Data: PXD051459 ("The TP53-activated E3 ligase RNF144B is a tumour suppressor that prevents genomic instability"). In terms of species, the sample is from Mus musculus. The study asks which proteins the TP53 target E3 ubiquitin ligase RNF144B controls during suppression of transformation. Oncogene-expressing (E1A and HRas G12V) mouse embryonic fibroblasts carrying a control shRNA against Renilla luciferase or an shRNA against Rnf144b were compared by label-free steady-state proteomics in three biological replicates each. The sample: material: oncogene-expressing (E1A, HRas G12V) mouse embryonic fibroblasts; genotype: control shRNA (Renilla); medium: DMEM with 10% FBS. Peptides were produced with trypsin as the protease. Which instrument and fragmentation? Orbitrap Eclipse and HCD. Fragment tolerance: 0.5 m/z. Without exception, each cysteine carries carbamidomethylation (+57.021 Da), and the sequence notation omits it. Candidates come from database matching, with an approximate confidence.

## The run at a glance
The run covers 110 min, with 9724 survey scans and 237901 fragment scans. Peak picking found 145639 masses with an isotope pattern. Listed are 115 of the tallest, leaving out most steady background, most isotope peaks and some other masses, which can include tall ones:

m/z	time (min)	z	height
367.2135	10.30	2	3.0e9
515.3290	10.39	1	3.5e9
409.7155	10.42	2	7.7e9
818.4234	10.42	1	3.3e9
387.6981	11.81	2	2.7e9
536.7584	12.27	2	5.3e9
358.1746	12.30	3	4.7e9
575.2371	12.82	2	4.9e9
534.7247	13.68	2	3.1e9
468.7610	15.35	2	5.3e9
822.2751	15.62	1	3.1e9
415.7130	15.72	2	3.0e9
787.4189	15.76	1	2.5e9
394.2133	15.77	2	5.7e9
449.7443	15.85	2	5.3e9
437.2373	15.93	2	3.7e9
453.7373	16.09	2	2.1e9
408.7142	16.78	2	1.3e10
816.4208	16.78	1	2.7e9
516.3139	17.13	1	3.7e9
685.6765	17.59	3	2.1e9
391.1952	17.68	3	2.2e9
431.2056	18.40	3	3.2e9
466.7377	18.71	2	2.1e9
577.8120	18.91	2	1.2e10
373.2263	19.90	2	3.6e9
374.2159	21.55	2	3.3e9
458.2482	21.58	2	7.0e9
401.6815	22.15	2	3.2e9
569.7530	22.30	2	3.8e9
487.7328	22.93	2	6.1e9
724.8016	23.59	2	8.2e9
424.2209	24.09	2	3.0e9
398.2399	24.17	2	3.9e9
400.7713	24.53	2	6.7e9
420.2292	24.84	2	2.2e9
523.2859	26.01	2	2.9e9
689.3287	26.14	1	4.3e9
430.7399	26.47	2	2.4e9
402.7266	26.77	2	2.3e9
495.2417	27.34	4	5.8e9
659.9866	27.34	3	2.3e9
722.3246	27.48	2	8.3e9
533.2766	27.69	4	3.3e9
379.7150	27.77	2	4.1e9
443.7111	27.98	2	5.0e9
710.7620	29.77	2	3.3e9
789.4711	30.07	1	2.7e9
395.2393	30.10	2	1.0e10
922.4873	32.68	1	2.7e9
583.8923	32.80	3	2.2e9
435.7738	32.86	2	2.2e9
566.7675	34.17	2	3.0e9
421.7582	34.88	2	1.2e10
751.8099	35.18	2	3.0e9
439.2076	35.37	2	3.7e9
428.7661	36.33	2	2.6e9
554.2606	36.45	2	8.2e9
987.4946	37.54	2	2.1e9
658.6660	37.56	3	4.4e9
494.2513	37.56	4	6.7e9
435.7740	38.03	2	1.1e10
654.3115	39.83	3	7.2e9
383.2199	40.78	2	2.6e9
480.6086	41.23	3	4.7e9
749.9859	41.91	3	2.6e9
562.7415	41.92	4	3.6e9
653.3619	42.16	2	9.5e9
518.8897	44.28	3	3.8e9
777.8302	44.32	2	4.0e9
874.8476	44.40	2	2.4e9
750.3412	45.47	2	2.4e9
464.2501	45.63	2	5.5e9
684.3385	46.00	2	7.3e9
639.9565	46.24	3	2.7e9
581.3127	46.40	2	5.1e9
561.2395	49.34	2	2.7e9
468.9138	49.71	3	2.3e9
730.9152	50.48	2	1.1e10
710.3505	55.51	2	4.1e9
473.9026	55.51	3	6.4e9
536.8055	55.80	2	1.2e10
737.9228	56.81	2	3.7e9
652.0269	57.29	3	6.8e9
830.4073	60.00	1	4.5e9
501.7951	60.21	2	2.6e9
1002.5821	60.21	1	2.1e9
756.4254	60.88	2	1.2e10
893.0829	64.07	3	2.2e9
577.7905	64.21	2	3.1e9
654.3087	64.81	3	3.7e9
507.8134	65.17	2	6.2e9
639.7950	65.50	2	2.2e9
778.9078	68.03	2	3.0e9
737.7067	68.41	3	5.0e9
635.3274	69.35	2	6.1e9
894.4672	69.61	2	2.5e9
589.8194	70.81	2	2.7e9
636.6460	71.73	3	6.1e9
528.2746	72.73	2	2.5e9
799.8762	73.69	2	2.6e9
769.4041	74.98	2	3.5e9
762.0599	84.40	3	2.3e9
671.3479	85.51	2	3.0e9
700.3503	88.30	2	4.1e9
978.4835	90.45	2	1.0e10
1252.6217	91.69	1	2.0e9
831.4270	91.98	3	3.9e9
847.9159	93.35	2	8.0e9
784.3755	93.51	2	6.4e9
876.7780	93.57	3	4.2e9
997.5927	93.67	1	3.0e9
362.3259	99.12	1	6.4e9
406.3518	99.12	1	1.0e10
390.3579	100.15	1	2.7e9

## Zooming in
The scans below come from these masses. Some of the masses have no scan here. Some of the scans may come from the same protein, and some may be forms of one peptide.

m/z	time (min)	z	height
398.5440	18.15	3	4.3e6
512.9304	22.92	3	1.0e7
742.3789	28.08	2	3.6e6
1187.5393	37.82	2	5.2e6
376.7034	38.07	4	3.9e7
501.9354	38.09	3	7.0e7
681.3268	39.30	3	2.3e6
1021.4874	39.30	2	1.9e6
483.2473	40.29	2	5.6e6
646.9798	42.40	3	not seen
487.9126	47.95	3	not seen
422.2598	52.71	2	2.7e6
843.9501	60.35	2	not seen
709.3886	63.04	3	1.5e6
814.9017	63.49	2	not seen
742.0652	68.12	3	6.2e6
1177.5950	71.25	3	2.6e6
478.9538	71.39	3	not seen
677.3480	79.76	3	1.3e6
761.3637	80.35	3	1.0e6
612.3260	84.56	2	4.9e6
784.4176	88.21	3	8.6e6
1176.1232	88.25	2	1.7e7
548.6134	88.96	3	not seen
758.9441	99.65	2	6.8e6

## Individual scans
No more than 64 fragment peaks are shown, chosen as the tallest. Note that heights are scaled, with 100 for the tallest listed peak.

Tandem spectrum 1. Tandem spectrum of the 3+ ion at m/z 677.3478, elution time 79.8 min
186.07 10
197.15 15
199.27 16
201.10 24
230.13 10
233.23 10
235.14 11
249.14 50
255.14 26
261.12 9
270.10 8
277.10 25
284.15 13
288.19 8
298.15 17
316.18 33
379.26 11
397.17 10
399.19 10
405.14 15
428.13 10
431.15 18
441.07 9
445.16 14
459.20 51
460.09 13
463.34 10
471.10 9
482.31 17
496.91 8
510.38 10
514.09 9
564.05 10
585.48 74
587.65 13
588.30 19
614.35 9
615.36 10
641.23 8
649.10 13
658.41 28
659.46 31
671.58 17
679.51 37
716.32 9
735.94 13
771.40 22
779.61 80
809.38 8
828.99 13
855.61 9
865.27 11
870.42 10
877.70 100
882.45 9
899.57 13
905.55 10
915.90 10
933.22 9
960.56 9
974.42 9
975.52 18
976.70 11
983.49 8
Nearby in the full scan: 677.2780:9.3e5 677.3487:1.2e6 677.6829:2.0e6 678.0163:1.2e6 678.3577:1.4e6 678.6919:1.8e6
Annotation: 459.20: y3, 658.41: y5, 771.40: y6, 899.57: y7, 679.51: y11^2, 735.94: y12^2, 779.61: y13^2, 828.99: y14^2, 877.70: y15^2, 585.48: y15^3, 277.10: b2, 882.45: y7-NH3, 249.14: a2, 671.58: prec-H2O^3, 460.09: y3 isotope
Likeliest peptide: FEPVSLLCGQQLAQFHR [0.99]

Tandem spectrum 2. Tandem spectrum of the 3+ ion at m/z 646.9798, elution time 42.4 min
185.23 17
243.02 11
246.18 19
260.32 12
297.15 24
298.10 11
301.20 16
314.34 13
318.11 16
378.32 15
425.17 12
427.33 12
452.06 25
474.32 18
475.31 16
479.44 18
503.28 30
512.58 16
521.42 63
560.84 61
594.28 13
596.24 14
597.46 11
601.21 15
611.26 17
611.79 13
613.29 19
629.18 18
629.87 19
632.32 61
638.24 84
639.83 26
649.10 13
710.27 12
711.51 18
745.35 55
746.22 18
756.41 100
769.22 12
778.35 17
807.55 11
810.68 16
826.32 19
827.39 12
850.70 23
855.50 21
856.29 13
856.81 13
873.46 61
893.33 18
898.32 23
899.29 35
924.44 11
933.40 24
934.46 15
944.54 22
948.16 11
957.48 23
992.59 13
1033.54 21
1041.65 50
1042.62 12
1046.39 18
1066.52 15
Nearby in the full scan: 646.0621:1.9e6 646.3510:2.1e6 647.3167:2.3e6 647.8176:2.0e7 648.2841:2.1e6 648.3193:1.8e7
Annotation: 246.18: y2, 503.28: y4, 632.32: y5, 745.35: y6, 873.46: y7, 944.54: y8, 1041.65: y9, 521.42: y9^2, 601.21: y10^2, 629.87: y11^2, 850.70: y15^2, 899.29: y16^2, 594.28: b6, 898.32: b9, 1066.52: b11, 746.22: y6 isotope, 1042.62: y9 isotope
Likeliest peptide: AAPPQESGCPAQLEEQVK [0.99]

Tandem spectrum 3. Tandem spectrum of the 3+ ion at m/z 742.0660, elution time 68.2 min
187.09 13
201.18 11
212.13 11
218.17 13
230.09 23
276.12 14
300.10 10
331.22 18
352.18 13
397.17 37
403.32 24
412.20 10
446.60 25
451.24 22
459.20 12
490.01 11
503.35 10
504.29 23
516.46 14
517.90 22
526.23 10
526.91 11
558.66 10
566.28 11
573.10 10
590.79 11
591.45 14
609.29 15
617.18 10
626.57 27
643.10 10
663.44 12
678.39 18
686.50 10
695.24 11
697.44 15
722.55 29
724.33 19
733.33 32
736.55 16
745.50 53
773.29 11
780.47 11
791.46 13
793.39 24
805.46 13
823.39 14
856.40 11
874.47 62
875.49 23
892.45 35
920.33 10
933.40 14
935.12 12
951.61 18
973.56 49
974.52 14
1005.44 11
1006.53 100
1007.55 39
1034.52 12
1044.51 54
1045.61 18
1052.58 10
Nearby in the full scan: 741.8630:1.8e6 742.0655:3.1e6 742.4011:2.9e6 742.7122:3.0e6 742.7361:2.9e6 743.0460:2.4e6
Annotation: 218.17: y2, 331.22: y3, 745.50: y7, 874.47: y8, 973.56: y9, 1044.51: y10, 1005.44: y19^2, 352.18: b3, 451.24: b4, 609.29: b6, 722.55: b7, 823.39: b8, 951.61: b9, 1052.58: b10, 526.91: b10^2, 590.79: b11^2, 626.57: b12^2, 201.18: y2-NH3, 805.46: b8-H2O, 187.09: a2, 875.49: y8 isotope, 974.52: y9 isotope, 1045.61: y10 isotope
Likeliest peptide: TLHVSALTQTQAVEGEIDLAK [0.99]

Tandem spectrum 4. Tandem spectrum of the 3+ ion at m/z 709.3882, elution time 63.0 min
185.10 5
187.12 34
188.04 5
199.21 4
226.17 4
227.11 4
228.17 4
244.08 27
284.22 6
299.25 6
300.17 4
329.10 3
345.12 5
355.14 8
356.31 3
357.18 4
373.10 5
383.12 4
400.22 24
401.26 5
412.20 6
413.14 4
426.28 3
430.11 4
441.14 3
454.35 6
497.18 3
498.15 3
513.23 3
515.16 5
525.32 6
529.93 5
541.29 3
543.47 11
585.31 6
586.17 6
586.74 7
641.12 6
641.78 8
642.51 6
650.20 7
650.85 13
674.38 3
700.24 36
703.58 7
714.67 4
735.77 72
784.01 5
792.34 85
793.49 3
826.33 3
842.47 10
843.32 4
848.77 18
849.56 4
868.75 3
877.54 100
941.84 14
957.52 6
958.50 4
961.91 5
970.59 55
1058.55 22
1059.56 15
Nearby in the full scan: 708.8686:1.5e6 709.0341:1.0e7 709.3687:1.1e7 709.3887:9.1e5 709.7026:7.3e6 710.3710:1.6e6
Annotation: none
Likeliest peptide: no confident match

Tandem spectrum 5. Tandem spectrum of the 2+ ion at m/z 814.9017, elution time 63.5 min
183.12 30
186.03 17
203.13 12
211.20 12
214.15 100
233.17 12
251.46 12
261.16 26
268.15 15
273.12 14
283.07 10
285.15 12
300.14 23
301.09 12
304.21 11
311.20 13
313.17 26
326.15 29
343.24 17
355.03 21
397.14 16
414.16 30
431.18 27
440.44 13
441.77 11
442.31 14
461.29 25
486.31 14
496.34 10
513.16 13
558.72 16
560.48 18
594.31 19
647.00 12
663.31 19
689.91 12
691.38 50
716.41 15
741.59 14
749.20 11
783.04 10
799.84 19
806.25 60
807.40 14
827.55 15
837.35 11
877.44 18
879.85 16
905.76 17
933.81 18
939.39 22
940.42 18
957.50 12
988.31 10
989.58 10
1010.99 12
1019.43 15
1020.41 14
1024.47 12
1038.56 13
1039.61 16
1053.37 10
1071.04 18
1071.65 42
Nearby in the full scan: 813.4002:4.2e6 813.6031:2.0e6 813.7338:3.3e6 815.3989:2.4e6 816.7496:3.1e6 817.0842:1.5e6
Annotation: 261.16: y3, 431.18: y5, 560.48: y6, 691.38: y7, 1019.43: y10, 594.31: y12^2, 214.15: b2, 313.17: b3, 442.31: b4, 513.16: b5, 496.34: b5-NH3, 285.15: a3, 186.03: a2 or y2-H2O, 414.16: a4 or y5-NH3
Likeliest peptide: VNVEAPNVN(+0.98)MEGLGGK [0.98]

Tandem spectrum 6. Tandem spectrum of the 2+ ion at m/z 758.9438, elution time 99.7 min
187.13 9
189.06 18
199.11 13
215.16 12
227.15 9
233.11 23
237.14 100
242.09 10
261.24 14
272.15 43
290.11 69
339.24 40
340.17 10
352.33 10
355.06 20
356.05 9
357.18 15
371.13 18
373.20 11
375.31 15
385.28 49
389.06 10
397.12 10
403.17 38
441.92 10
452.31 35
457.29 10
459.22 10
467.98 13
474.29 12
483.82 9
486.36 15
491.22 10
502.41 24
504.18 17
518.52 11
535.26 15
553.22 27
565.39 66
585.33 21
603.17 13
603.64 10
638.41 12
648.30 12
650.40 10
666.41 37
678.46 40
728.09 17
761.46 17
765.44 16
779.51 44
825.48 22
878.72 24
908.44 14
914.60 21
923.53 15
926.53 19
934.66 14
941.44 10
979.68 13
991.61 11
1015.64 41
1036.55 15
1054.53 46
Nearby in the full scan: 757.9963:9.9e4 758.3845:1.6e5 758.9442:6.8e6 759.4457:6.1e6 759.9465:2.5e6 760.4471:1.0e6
Annotation: 237.14: y2, 914.60: y8, 1015.64: y9, 189.06: b2, 290.11: b3, 403.17: b4, 502.41: b5, 941.44: b9, 1054.53: b10, 272.15: b3-H2O, 385.28: b4-H2O, 585.33: b6-H2O, 923.53: b9-H2O, 1036.55: b10-H2O, 375.31: a4, 474.29: a5
Likeliest peptide: GMTLVTPLQLLLFA [0.99]

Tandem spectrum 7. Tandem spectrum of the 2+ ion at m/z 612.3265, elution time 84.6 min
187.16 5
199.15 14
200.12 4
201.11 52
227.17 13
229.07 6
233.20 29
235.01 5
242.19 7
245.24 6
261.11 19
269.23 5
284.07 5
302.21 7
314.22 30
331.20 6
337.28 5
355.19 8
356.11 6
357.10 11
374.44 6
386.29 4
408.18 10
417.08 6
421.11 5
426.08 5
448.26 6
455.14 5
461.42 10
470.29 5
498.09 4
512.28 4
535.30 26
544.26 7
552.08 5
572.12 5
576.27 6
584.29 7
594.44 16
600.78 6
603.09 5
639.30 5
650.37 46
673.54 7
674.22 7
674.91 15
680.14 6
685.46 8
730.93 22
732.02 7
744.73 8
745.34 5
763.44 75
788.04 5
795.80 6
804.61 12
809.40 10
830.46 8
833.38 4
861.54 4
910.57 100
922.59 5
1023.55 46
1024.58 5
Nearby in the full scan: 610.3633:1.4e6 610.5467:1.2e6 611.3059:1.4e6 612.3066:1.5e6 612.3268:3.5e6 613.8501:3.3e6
Annotation: 448.26: y3, 535.30: y4, 650.37: y5, 763.44: y6, 910.57: y7, 1023.55: y8, 512.28: y8^2, 201.11: b2, 314.22: b3, 461.42: b4, 745.34: y6-H2O, 1024.58: y8 isotope
Likeliest peptide: SLLFLDSCLR [0.99]

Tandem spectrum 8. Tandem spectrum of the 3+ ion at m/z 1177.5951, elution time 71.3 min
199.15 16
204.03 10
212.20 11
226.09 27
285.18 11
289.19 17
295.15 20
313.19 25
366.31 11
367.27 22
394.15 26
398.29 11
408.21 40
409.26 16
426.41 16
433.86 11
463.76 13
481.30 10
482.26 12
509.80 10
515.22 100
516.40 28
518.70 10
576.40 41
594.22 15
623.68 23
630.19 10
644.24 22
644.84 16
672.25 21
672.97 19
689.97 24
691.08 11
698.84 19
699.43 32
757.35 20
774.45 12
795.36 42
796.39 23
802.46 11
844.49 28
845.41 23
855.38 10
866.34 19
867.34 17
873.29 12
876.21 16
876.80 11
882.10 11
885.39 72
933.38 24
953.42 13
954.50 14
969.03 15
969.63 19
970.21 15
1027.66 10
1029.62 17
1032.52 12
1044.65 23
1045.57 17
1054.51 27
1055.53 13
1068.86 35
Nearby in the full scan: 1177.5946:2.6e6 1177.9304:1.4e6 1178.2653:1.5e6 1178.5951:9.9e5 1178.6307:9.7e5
Annotation: 289.19: y2, 515.22: y4, 644.24: y5, 757.35: y6, 844.49: y7, 1044.65: y9, 885.39: y16^2, 969.03: y18^2, 285.18: b2, 795.36: b7, 398.29: b7^2, 866.34: b8, 433.86: b8^2, 953.42: b9, 1054.51: b10, 698.84: b13^2, 882.10: b17^2, 482.26: a4, 516.40: y4 isotope, 796.39: b7 isotope, 1045.57: y9 isotope, 1055.53: b10 isotope
Likeliest peptide: RQQPIGDASTLQTPTPAPQSIPSDSLSLEPENR [0.99]

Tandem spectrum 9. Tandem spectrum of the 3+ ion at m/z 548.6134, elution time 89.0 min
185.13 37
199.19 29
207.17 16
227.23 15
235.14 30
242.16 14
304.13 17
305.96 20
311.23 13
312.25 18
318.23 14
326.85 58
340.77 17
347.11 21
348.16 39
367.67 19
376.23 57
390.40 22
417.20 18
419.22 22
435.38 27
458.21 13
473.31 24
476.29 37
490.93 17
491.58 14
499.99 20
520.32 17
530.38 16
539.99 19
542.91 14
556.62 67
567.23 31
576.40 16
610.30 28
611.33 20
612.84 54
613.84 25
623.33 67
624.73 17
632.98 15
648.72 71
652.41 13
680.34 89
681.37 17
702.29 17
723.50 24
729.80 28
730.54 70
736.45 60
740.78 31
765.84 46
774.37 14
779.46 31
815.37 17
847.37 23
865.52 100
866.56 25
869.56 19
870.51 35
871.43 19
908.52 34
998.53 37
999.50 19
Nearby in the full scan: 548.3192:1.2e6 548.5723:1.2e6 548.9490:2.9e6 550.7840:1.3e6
Annotation: 347.11: y3, 476.29: y4, 623.33: y5, 312.25: y5^2, 736.45: y6, 865.52: y7, 227.23: b4^2, 567.23: b5, 680.34: b6, 340.77: b6^2, 779.46: b7, 390.40: b7^2, 908.52: b8, 185.13: b2-H2O, 652.41: a6, 542.91: prec-H2O^3, 681.37: b6 isotope, 866.56: y7 isotope
Likeliest peptide: SDLHNLVELFEAEK [0.99]

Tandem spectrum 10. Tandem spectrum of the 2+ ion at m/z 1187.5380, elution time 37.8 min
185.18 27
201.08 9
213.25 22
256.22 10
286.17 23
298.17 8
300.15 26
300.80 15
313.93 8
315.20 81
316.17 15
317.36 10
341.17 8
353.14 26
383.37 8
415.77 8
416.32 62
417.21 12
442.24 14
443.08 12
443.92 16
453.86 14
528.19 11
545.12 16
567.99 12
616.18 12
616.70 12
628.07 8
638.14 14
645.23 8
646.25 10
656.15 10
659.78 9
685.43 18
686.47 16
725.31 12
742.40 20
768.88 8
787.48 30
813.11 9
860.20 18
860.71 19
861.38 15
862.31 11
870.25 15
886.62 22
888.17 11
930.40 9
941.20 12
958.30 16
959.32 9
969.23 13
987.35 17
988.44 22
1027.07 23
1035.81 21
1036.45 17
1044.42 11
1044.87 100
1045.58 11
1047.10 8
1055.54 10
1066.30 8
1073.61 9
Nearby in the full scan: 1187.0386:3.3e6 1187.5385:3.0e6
Annotation: 315.20: y3, 416.32: y4, 545.12: y5, 616.18: y6, 860.20: y8, 988.44: y9, 1044.87: y21^2, 185.18: b2, 286.17: b3, 383.37: b4, 656.15: b7, 958.30: b11, 201.08: y2-NH3, 298.17: y3-NH3, 725.31: b8-H2O, 1055.54: b12-NH3, 930.40: a11, 417.21: y4 isotope, 959.32: b11 isotope
Likeliest peptide: ALTPDSASSGANPESQEDAETPAK with an M+1 precursor [0.85]

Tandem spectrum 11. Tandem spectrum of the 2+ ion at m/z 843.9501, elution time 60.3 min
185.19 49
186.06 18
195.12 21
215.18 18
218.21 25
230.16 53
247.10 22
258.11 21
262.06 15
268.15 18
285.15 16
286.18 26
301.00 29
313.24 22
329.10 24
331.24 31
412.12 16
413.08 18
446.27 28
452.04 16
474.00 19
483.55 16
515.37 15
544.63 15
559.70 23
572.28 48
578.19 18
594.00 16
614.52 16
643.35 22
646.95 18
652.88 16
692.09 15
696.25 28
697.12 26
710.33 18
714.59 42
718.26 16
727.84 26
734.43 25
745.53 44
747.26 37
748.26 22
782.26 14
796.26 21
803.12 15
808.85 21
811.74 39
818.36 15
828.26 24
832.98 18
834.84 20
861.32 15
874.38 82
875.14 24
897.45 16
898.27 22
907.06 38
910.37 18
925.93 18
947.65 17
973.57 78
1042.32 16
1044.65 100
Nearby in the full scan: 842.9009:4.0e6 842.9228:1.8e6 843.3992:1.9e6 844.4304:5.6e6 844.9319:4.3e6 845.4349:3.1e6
Compared with scan 3, this peptide measures about 537.29 Da lighter. The peaks in common include that scan's y2, y3, y7, y8, y9 and y10. Shifted by that mass: that scan's b7 to 185.19 (b2 here), b8 to 286.18 (b3 here), b10 to 515.37 (b5 here).
Annotation: 218.21: y2, 331.24: y3, 446.27: y4, 745.53: y7, 874.38: y8, 973.57: y9, 1044.65: y10, 185.19: b2, 286.18: b3, 515.37: b5, 643.35: b6, 714.59: b7, 313.24: y3-H2O, 268.15: b3-H2O
Likeliest peptide: ALTQTQAVEGEIDLAK [0.99]

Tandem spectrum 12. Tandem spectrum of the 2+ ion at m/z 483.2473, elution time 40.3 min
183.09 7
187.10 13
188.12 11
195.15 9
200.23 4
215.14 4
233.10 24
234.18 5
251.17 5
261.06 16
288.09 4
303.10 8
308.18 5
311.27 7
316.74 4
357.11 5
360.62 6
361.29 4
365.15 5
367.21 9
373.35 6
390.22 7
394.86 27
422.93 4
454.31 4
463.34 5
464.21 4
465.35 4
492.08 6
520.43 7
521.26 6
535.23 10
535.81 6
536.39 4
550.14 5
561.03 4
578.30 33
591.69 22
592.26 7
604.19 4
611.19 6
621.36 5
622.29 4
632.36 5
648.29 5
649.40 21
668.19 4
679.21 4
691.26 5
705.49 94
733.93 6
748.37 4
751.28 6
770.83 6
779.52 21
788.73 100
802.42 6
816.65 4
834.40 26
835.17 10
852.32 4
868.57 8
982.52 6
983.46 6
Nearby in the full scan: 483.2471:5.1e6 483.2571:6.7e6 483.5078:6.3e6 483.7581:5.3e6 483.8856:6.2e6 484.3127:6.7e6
Annotation: 373.35: y3, 520.43: y4, 591.69: y5, 705.49: y7, 834.40: y8, 261.06: b2, 357.11: b4-H2O, 233.10: a2
Likeliest peptide: MEGGAFVVR [0.65] or MEGFIVNR [0.35]

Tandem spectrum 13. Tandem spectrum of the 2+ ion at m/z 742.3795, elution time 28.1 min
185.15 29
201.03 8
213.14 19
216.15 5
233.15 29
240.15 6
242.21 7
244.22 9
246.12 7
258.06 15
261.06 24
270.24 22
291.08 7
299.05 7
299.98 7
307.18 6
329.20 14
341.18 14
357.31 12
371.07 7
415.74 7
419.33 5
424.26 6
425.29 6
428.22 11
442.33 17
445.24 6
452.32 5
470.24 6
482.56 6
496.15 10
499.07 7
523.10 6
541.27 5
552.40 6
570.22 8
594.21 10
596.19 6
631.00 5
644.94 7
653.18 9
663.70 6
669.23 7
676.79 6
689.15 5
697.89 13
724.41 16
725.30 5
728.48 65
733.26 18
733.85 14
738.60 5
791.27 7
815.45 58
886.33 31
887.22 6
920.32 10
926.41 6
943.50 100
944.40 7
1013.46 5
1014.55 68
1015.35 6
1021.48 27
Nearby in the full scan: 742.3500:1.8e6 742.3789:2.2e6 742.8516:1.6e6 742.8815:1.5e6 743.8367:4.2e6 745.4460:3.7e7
Annotation: 246.12: y2, 728.48: y7, 815.45: y8, 886.33: y9, 943.50: y10, 1014.55: y11, 213.14: b2, 270.24: b3, 341.18: b4, 470.24: b5, 541.27: b6, 357.31: y3-H2O, 926.41: y10-NH3, 452.32: b5-H2O, 185.15: a2, 242.21: a3, 442.33: a5, 733.26: prec-H2O^2, 887.22: y9 isotope, 944.40: y10 isotope
Likeliest peptide: VLGAEAGASPAQGEAR [0.99]

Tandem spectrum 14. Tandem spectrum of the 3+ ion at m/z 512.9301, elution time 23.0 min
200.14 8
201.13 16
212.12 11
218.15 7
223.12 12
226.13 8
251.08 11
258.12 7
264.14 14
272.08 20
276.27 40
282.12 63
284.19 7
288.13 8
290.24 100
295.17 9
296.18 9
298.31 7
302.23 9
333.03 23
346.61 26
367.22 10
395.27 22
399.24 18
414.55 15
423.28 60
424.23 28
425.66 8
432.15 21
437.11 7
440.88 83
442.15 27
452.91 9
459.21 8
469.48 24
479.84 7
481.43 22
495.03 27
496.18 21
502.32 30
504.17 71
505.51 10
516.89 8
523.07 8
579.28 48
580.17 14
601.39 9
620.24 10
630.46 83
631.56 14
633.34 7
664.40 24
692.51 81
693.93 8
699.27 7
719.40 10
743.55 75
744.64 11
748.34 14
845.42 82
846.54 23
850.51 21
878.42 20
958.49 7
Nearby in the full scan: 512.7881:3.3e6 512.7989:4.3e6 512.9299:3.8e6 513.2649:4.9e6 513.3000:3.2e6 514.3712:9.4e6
Annotation: 276.27: y2, 620.24: y5, 748.34: y6, 845.42: y7, 423.28: y7^2, 958.49: y8, 479.84: y8^2, 633.34: y11^2, 272.08: b2, 442.15: b4, 579.28: b5, 290.24: b5^2, 692.51: b6, 346.61: b6^2, 395.27: b7^2, 264.14: b7^3, 459.21: b8^2, 516.89: b9^2, 258.12: y2-H2O, 580.17: b5 isotope, 846.54: y7 isotope
Likeliest peptide: RN(+0.98)GLHLPQDTQEK [0.98]

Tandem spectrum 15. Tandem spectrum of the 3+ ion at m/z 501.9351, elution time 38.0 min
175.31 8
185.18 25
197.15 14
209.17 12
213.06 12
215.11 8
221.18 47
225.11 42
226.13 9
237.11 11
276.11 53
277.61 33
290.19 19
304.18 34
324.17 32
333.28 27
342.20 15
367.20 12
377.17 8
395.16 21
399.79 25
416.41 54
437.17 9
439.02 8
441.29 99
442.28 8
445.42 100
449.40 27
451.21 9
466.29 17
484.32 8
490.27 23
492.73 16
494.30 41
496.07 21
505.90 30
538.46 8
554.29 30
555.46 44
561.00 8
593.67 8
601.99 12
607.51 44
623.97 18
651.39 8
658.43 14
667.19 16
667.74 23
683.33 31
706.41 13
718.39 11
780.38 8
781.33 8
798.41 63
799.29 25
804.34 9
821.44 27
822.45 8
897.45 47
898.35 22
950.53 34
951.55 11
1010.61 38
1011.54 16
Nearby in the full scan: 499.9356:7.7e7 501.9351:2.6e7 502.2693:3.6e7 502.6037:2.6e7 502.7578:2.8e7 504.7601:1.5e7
Annotation: 175.31: y1, 304.18: y2, 441.29: y3, 221.18: y3^2, 554.29: y4, 683.33: y5, 342.20: y5^2, 798.41: y6, 399.79: y6^2, 897.45: y7, 449.40: y7^2, 1010.61: y8, 505.90: y8^2, 555.46: y9^2, 623.97: y10^2, 416.41: y10^3, 445.42: y11^3, 395.16: b4, 494.30: b5, 607.51: b6, 706.41: b7, 821.44: b8, 950.53: b9, 780.38: y6-H2O, 377.17: b4-H2O, 367.20: a4, 466.29: a5, 496.07: prec-H2O^3, 442.28: y3 isotope, 799.29: y6 isotope, 822.45: b8 isotope, 898.35: y7 isotope, 951.55: b9 isotope, 1011.54: y8 isotope
Likeliest peptide: GISHVIVDEIHER [0.99]

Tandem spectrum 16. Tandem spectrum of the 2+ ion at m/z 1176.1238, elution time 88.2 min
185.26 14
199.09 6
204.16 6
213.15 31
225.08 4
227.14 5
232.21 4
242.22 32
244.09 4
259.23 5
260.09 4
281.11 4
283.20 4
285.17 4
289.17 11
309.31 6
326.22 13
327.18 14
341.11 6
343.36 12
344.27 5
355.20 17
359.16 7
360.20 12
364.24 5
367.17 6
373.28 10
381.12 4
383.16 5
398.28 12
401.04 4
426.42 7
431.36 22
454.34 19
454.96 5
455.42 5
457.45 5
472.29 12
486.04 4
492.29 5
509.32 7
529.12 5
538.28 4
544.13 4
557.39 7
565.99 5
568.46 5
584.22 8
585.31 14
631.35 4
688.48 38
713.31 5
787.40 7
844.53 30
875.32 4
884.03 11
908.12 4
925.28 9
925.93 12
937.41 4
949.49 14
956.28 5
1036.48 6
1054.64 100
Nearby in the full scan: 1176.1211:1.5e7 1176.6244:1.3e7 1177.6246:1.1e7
Annotation: 232.21: y2, 289.17: y3, 360.20: y4, 431.36: y5, 631.35: y7, 688.48: y8, 787.40: y9, 844.53: y10, 1054.64: y12, 884.03: y19^2, 949.49: y20^2, 213.15: b2, 326.22: b3, 454.34: b4, 585.31: b5, 568.46: b5-NH3, 185.26: a2, 426.42: a4, 557.39: a5
Likeliest peptide: VLLQMPTQAGEEPLGVGSIAAGGR [0.99]

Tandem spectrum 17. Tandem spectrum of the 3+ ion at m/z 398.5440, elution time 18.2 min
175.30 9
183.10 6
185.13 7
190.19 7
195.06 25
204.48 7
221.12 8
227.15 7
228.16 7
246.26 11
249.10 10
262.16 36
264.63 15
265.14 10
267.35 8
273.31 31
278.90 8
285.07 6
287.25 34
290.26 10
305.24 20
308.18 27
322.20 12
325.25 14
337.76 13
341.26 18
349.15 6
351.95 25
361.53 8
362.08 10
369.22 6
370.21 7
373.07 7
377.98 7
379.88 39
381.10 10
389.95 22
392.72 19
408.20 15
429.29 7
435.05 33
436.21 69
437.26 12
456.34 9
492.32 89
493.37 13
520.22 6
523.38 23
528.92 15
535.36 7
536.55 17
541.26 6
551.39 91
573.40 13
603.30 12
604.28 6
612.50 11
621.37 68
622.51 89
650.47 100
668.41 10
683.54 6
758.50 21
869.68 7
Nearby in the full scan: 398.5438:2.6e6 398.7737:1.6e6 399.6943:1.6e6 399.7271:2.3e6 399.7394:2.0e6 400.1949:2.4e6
Annotation: 322.20: y2, 492.32: y4, 621.37: y5, 758.50: y6, 379.88: y6^2, 528.92: y9^2, 195.06: b2, 308.18: b3, 436.21: b4, 573.40: b5, 287.25: b5^2, 351.95: b6^2, 603.30: y5-H2O, 408.20: a4, 290.26: b3-H2O or y7-H2O^3, 392.72: prec-H2O^3, 437.26: b4 isotope, 493.37: y4 isotope
Likeliest peptide: HGLQHEGIFR [0.99]

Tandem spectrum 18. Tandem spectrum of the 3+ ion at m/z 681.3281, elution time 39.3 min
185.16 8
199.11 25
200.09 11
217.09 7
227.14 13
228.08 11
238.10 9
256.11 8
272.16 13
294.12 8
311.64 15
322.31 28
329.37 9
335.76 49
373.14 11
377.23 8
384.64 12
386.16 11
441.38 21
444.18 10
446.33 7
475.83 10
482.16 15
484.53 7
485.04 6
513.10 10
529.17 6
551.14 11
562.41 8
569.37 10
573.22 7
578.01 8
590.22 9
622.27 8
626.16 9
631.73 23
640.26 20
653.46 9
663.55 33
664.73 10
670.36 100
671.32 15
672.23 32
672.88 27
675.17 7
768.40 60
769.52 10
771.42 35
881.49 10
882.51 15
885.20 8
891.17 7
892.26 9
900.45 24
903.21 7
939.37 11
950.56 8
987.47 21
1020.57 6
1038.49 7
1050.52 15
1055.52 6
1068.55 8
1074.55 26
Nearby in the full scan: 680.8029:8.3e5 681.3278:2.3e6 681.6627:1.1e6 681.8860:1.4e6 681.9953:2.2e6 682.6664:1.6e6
Annotation: 272.16: y2, 373.14: y3, 444.18: y4, 573.22: y5, 670.36: y6, 335.76: y6^2, 771.42: y7, 386.16: y7^2, 900.45: y8, 987.47: y9, 1074.55: y10, 185.16: b2, 256.11: b3, 482.16: b5, 569.37: b6, 640.26: b7, 768.40: b8, 881.49: b9, 1055.52: b11, 238.10: b3-H2O, 622.27: b7-H2O, 950.56: b10-H2O, 475.83: b10-H2O^2, 1038.49: b11-NH3, 671.32: y6 isotope, 769.52: b8 isotope
Likeliest peptide: PSAPESAQLSSSETPEATPR [0.99]

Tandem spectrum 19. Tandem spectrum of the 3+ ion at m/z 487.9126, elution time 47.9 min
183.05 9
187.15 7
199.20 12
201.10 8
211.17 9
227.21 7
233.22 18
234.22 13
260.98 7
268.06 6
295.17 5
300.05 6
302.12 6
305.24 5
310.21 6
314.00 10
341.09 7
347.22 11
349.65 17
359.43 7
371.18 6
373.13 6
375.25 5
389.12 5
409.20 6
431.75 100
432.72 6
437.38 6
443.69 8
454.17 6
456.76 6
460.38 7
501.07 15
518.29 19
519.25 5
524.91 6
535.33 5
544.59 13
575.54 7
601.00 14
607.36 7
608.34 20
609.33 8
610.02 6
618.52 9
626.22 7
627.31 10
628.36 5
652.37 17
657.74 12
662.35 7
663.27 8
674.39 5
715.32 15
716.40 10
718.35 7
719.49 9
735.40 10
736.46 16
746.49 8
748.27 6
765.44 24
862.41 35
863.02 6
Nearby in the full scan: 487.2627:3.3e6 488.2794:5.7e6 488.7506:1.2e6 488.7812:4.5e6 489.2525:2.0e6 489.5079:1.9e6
Annotation: 431.75: y7^2, 501.07: y8^2, 544.59: y9^2, 601.00: y10^2, 375.25: y3-H2O, 233.22: a2, 657.74: b11^2 or y11^2
Likeliest peptide: FLLSHENLNMDK with an M+1 precursor [0.50] or KIEFPMPNEEAR with an M+1 precursor [0.10] or IPFPRDCGEELK with an M+1 precursor [0.05]

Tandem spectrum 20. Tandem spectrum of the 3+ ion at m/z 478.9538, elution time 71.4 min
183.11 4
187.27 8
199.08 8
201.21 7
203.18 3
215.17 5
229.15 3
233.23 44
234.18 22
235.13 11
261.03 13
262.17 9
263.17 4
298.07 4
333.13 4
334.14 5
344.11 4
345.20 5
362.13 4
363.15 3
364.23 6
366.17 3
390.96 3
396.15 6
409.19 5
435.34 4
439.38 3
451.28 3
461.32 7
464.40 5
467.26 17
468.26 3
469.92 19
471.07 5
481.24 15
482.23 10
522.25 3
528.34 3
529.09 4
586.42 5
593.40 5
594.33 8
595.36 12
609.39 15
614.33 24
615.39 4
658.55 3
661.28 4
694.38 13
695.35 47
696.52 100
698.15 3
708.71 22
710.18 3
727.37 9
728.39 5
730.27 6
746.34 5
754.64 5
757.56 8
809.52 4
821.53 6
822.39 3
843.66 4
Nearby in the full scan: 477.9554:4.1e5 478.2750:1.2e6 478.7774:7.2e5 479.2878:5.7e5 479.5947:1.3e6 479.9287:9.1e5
Annotation: 409.19: y3, 522.25: y4, 609.39: y5, 821.53: y7, 396.15: b4, 199.08: b4^2, 467.26: b5, 614.33: b6, 727.37: b7, 364.23: b7^2, 229.15: y2-NH3, 595.36: b11^2 or y11-H2O^2, 468.26: b5 isotope, 615.39: b6 isotope, 728.39: b7 isotope, 822.39: y7 isotope
Likeliest peptide: RAPAAFLVSLYVK [0.99]

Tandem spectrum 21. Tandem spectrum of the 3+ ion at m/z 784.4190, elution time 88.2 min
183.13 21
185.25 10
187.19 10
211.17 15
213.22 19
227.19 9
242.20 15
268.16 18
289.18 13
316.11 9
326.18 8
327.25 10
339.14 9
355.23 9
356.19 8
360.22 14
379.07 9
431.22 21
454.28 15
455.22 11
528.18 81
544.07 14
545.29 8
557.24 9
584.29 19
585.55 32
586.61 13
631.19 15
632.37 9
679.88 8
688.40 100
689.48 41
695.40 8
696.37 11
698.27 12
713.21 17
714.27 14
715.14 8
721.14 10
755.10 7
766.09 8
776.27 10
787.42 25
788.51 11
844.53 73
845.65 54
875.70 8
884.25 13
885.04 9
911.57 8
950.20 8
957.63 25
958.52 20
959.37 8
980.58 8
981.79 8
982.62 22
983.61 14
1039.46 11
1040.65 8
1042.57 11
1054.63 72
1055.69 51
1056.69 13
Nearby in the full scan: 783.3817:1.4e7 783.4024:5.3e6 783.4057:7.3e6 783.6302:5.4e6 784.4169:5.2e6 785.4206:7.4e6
Same neutral mass as scan 16, at another charge and at about the same time. Recurring here: scan 16's y3, y4, y5, y8, y9, y10, y12 and y19^2.
Annotation: 289.18: y3, 360.22: y4, 431.22: y5, 688.40: y8, 787.42: y9, 844.53: y10, 957.63: y11, 1054.63: y12, 528.18: y12^2, 721.14: y16^2, 884.25: y19^2, 213.22: b2, 326.18: b3, 454.28: b4, 585.55: b5, 911.57: b8, 982.62: b9, 185.25: a2, 586.61: b5 isotope, 689.48: y8 isotope, 788.51: y9 isotope, 983.61: b9 isotope, 1055.69: y12 isotope
Likeliest peptide: VLLQMPTQAGEEPLGVGSIAAGGR [0.99]

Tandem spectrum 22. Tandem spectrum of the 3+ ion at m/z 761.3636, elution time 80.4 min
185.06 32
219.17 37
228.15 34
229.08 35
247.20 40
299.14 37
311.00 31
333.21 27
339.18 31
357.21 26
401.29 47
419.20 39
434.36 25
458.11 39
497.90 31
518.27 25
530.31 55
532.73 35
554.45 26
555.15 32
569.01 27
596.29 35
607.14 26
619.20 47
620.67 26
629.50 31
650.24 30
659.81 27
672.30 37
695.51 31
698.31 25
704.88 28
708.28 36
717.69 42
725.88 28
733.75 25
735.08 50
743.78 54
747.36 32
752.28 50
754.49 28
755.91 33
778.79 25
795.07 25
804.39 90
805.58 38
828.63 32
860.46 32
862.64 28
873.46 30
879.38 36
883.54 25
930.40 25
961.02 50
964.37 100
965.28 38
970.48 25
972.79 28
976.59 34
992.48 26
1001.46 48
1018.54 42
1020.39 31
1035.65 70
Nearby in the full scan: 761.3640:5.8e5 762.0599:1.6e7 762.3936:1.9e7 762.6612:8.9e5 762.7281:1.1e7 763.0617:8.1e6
Annotation: 419.20: y3, 619.20: y5, 747.36: y6, 804.39: y7, 964.37: y8, 1035.65: y9, 518.27: y9^2, 1018.54: y19^2, 247.20: b2, 401.29: b4, 659.81: b13^2, 219.17: a2, 805.58: y7 isotope, 965.28: y8 isotope
Likeliest peptide: FVPGVIYVDEGAACGQSLEDR [0.90]

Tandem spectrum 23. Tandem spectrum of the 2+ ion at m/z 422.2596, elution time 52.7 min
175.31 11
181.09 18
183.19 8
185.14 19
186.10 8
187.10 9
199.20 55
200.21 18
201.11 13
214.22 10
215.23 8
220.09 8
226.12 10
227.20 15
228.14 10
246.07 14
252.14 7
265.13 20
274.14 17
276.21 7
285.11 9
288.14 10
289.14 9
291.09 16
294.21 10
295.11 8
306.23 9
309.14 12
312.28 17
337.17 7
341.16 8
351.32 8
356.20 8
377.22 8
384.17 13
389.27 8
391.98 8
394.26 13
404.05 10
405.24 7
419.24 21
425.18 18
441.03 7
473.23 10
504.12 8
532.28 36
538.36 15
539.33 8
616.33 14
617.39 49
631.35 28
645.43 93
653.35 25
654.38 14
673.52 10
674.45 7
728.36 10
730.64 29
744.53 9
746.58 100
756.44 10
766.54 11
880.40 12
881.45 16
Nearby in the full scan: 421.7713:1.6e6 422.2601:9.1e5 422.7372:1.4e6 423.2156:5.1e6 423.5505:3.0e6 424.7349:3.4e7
Annotation: 175.31: y1, 306.23: y2, 419.24: y3, 532.28: y4, 645.43: y5, 746.58: y6, 199.20: b2, 312.28: b3, 425.18: b4, 538.36: b5, 288.14: y2-H2O, 181.09: b2-H2O, 294.21: b3-H2O
Likeliest peptide: PTLIIMR [0.99]

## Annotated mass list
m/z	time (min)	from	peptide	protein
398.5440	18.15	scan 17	HGLQHEGIFR	Srgap2
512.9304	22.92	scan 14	RN(+0.98)GLHLPQDTQEK	Thop1
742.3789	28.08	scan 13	VLGAEAGASPAQGEAR	Ctu2
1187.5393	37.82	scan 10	ALTPDSASSGANPESQEDAETPAK with an M+1 precursor	Plekho2
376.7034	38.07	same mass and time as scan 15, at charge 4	GISHVIVDEIHER	Dhx9
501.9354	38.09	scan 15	GISHVIVDEIHER	Dhx9
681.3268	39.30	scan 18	PSAPESAQLSSSETPEATPR	Plekho2
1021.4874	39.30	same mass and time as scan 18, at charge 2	PSAPESAQLSSSETPEATPR	Plekho2
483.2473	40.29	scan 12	MEGGAFVVR (uncertain)	Ten1, if the peptide is right
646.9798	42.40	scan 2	AAPPQESGCPAQLEEQVK	Ddx20
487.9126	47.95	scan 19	FLLSHENLNMDK with an M+1 precursor (uncertain)	Urb1, if the peptide is right
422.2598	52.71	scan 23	PTLIIMR	Srgap2
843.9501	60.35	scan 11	ALTQTQAVEGEIDLAK	Mcm5
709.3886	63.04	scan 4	unknown	-
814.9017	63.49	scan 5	VNVEAPNVN(+0.98)MEGLGGK	Ahnak
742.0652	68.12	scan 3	TLHVSALTQTQAVEGEIDLAK	Mcm5
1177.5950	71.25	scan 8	RQQPIGDASTLQTPTPAPQSIPSDSLSLEPENR	Ten1
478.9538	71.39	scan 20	RAPAAFLVSLYVK	Urb1
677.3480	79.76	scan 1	FEPVSLLCGQQLAQFHR	Urb1
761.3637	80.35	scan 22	FVPGVIYVDEGAACGQSLEDR	Ctu2
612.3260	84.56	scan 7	SLLFLDSCLR	Qtrt2
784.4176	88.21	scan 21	VLLQMPTQAGEEPLGVGSIAAGGR	Hars1
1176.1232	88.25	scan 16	VLLQMPTQAGEEPLGVGSIAAGGR	Hars1
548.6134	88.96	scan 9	SDLHNLVELFEAEK	Kif15
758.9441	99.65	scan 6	GMTLVTPLQLLLFA	Dhx9

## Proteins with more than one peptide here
- Scans 1 and 20: 2 peptides of Nucleolar pre-ribosomal-associated protein 1 (Urb1, Q571H0). These scans cover residues 840-856 and 2210-2222 of its 2274 residues. Scan 19 may belong here too.
- Scans 3 and 11: 2 peptides of DNA replication licensing factor MCM5 (Mcm5, P49718). These scans cover residues 538-558 of its 734 residues.
- Scans 6 and 15: 2 peptides of ATP-dependent RNA helicase A (Dhx9, O70133). These scans cover residues 506-518 and 1060-1073 of its 1380 residues.
- Scans 10 and 18: 2 peptides of Pleckstrin homology domain-containing family O member 2 (Plekho2, Q8K124). These scans cover residues 231-254 and 283-302 of its 495 residues.
- Scans 13 and 22: 2 peptides of Cytoplasmic tRNA 2-thiolation protein 2 (Ctu2, Q3U308). These scans cover residues 106-126 and 192-207 of its 514 residues.
- Scans 17 and 23: 2 peptides of SLIT-ROBO Rho GTPase-activating protein 2 (Srgap2, Q91Z67). These scans cover residues 518-527 and 611-617 of its 1071 residues.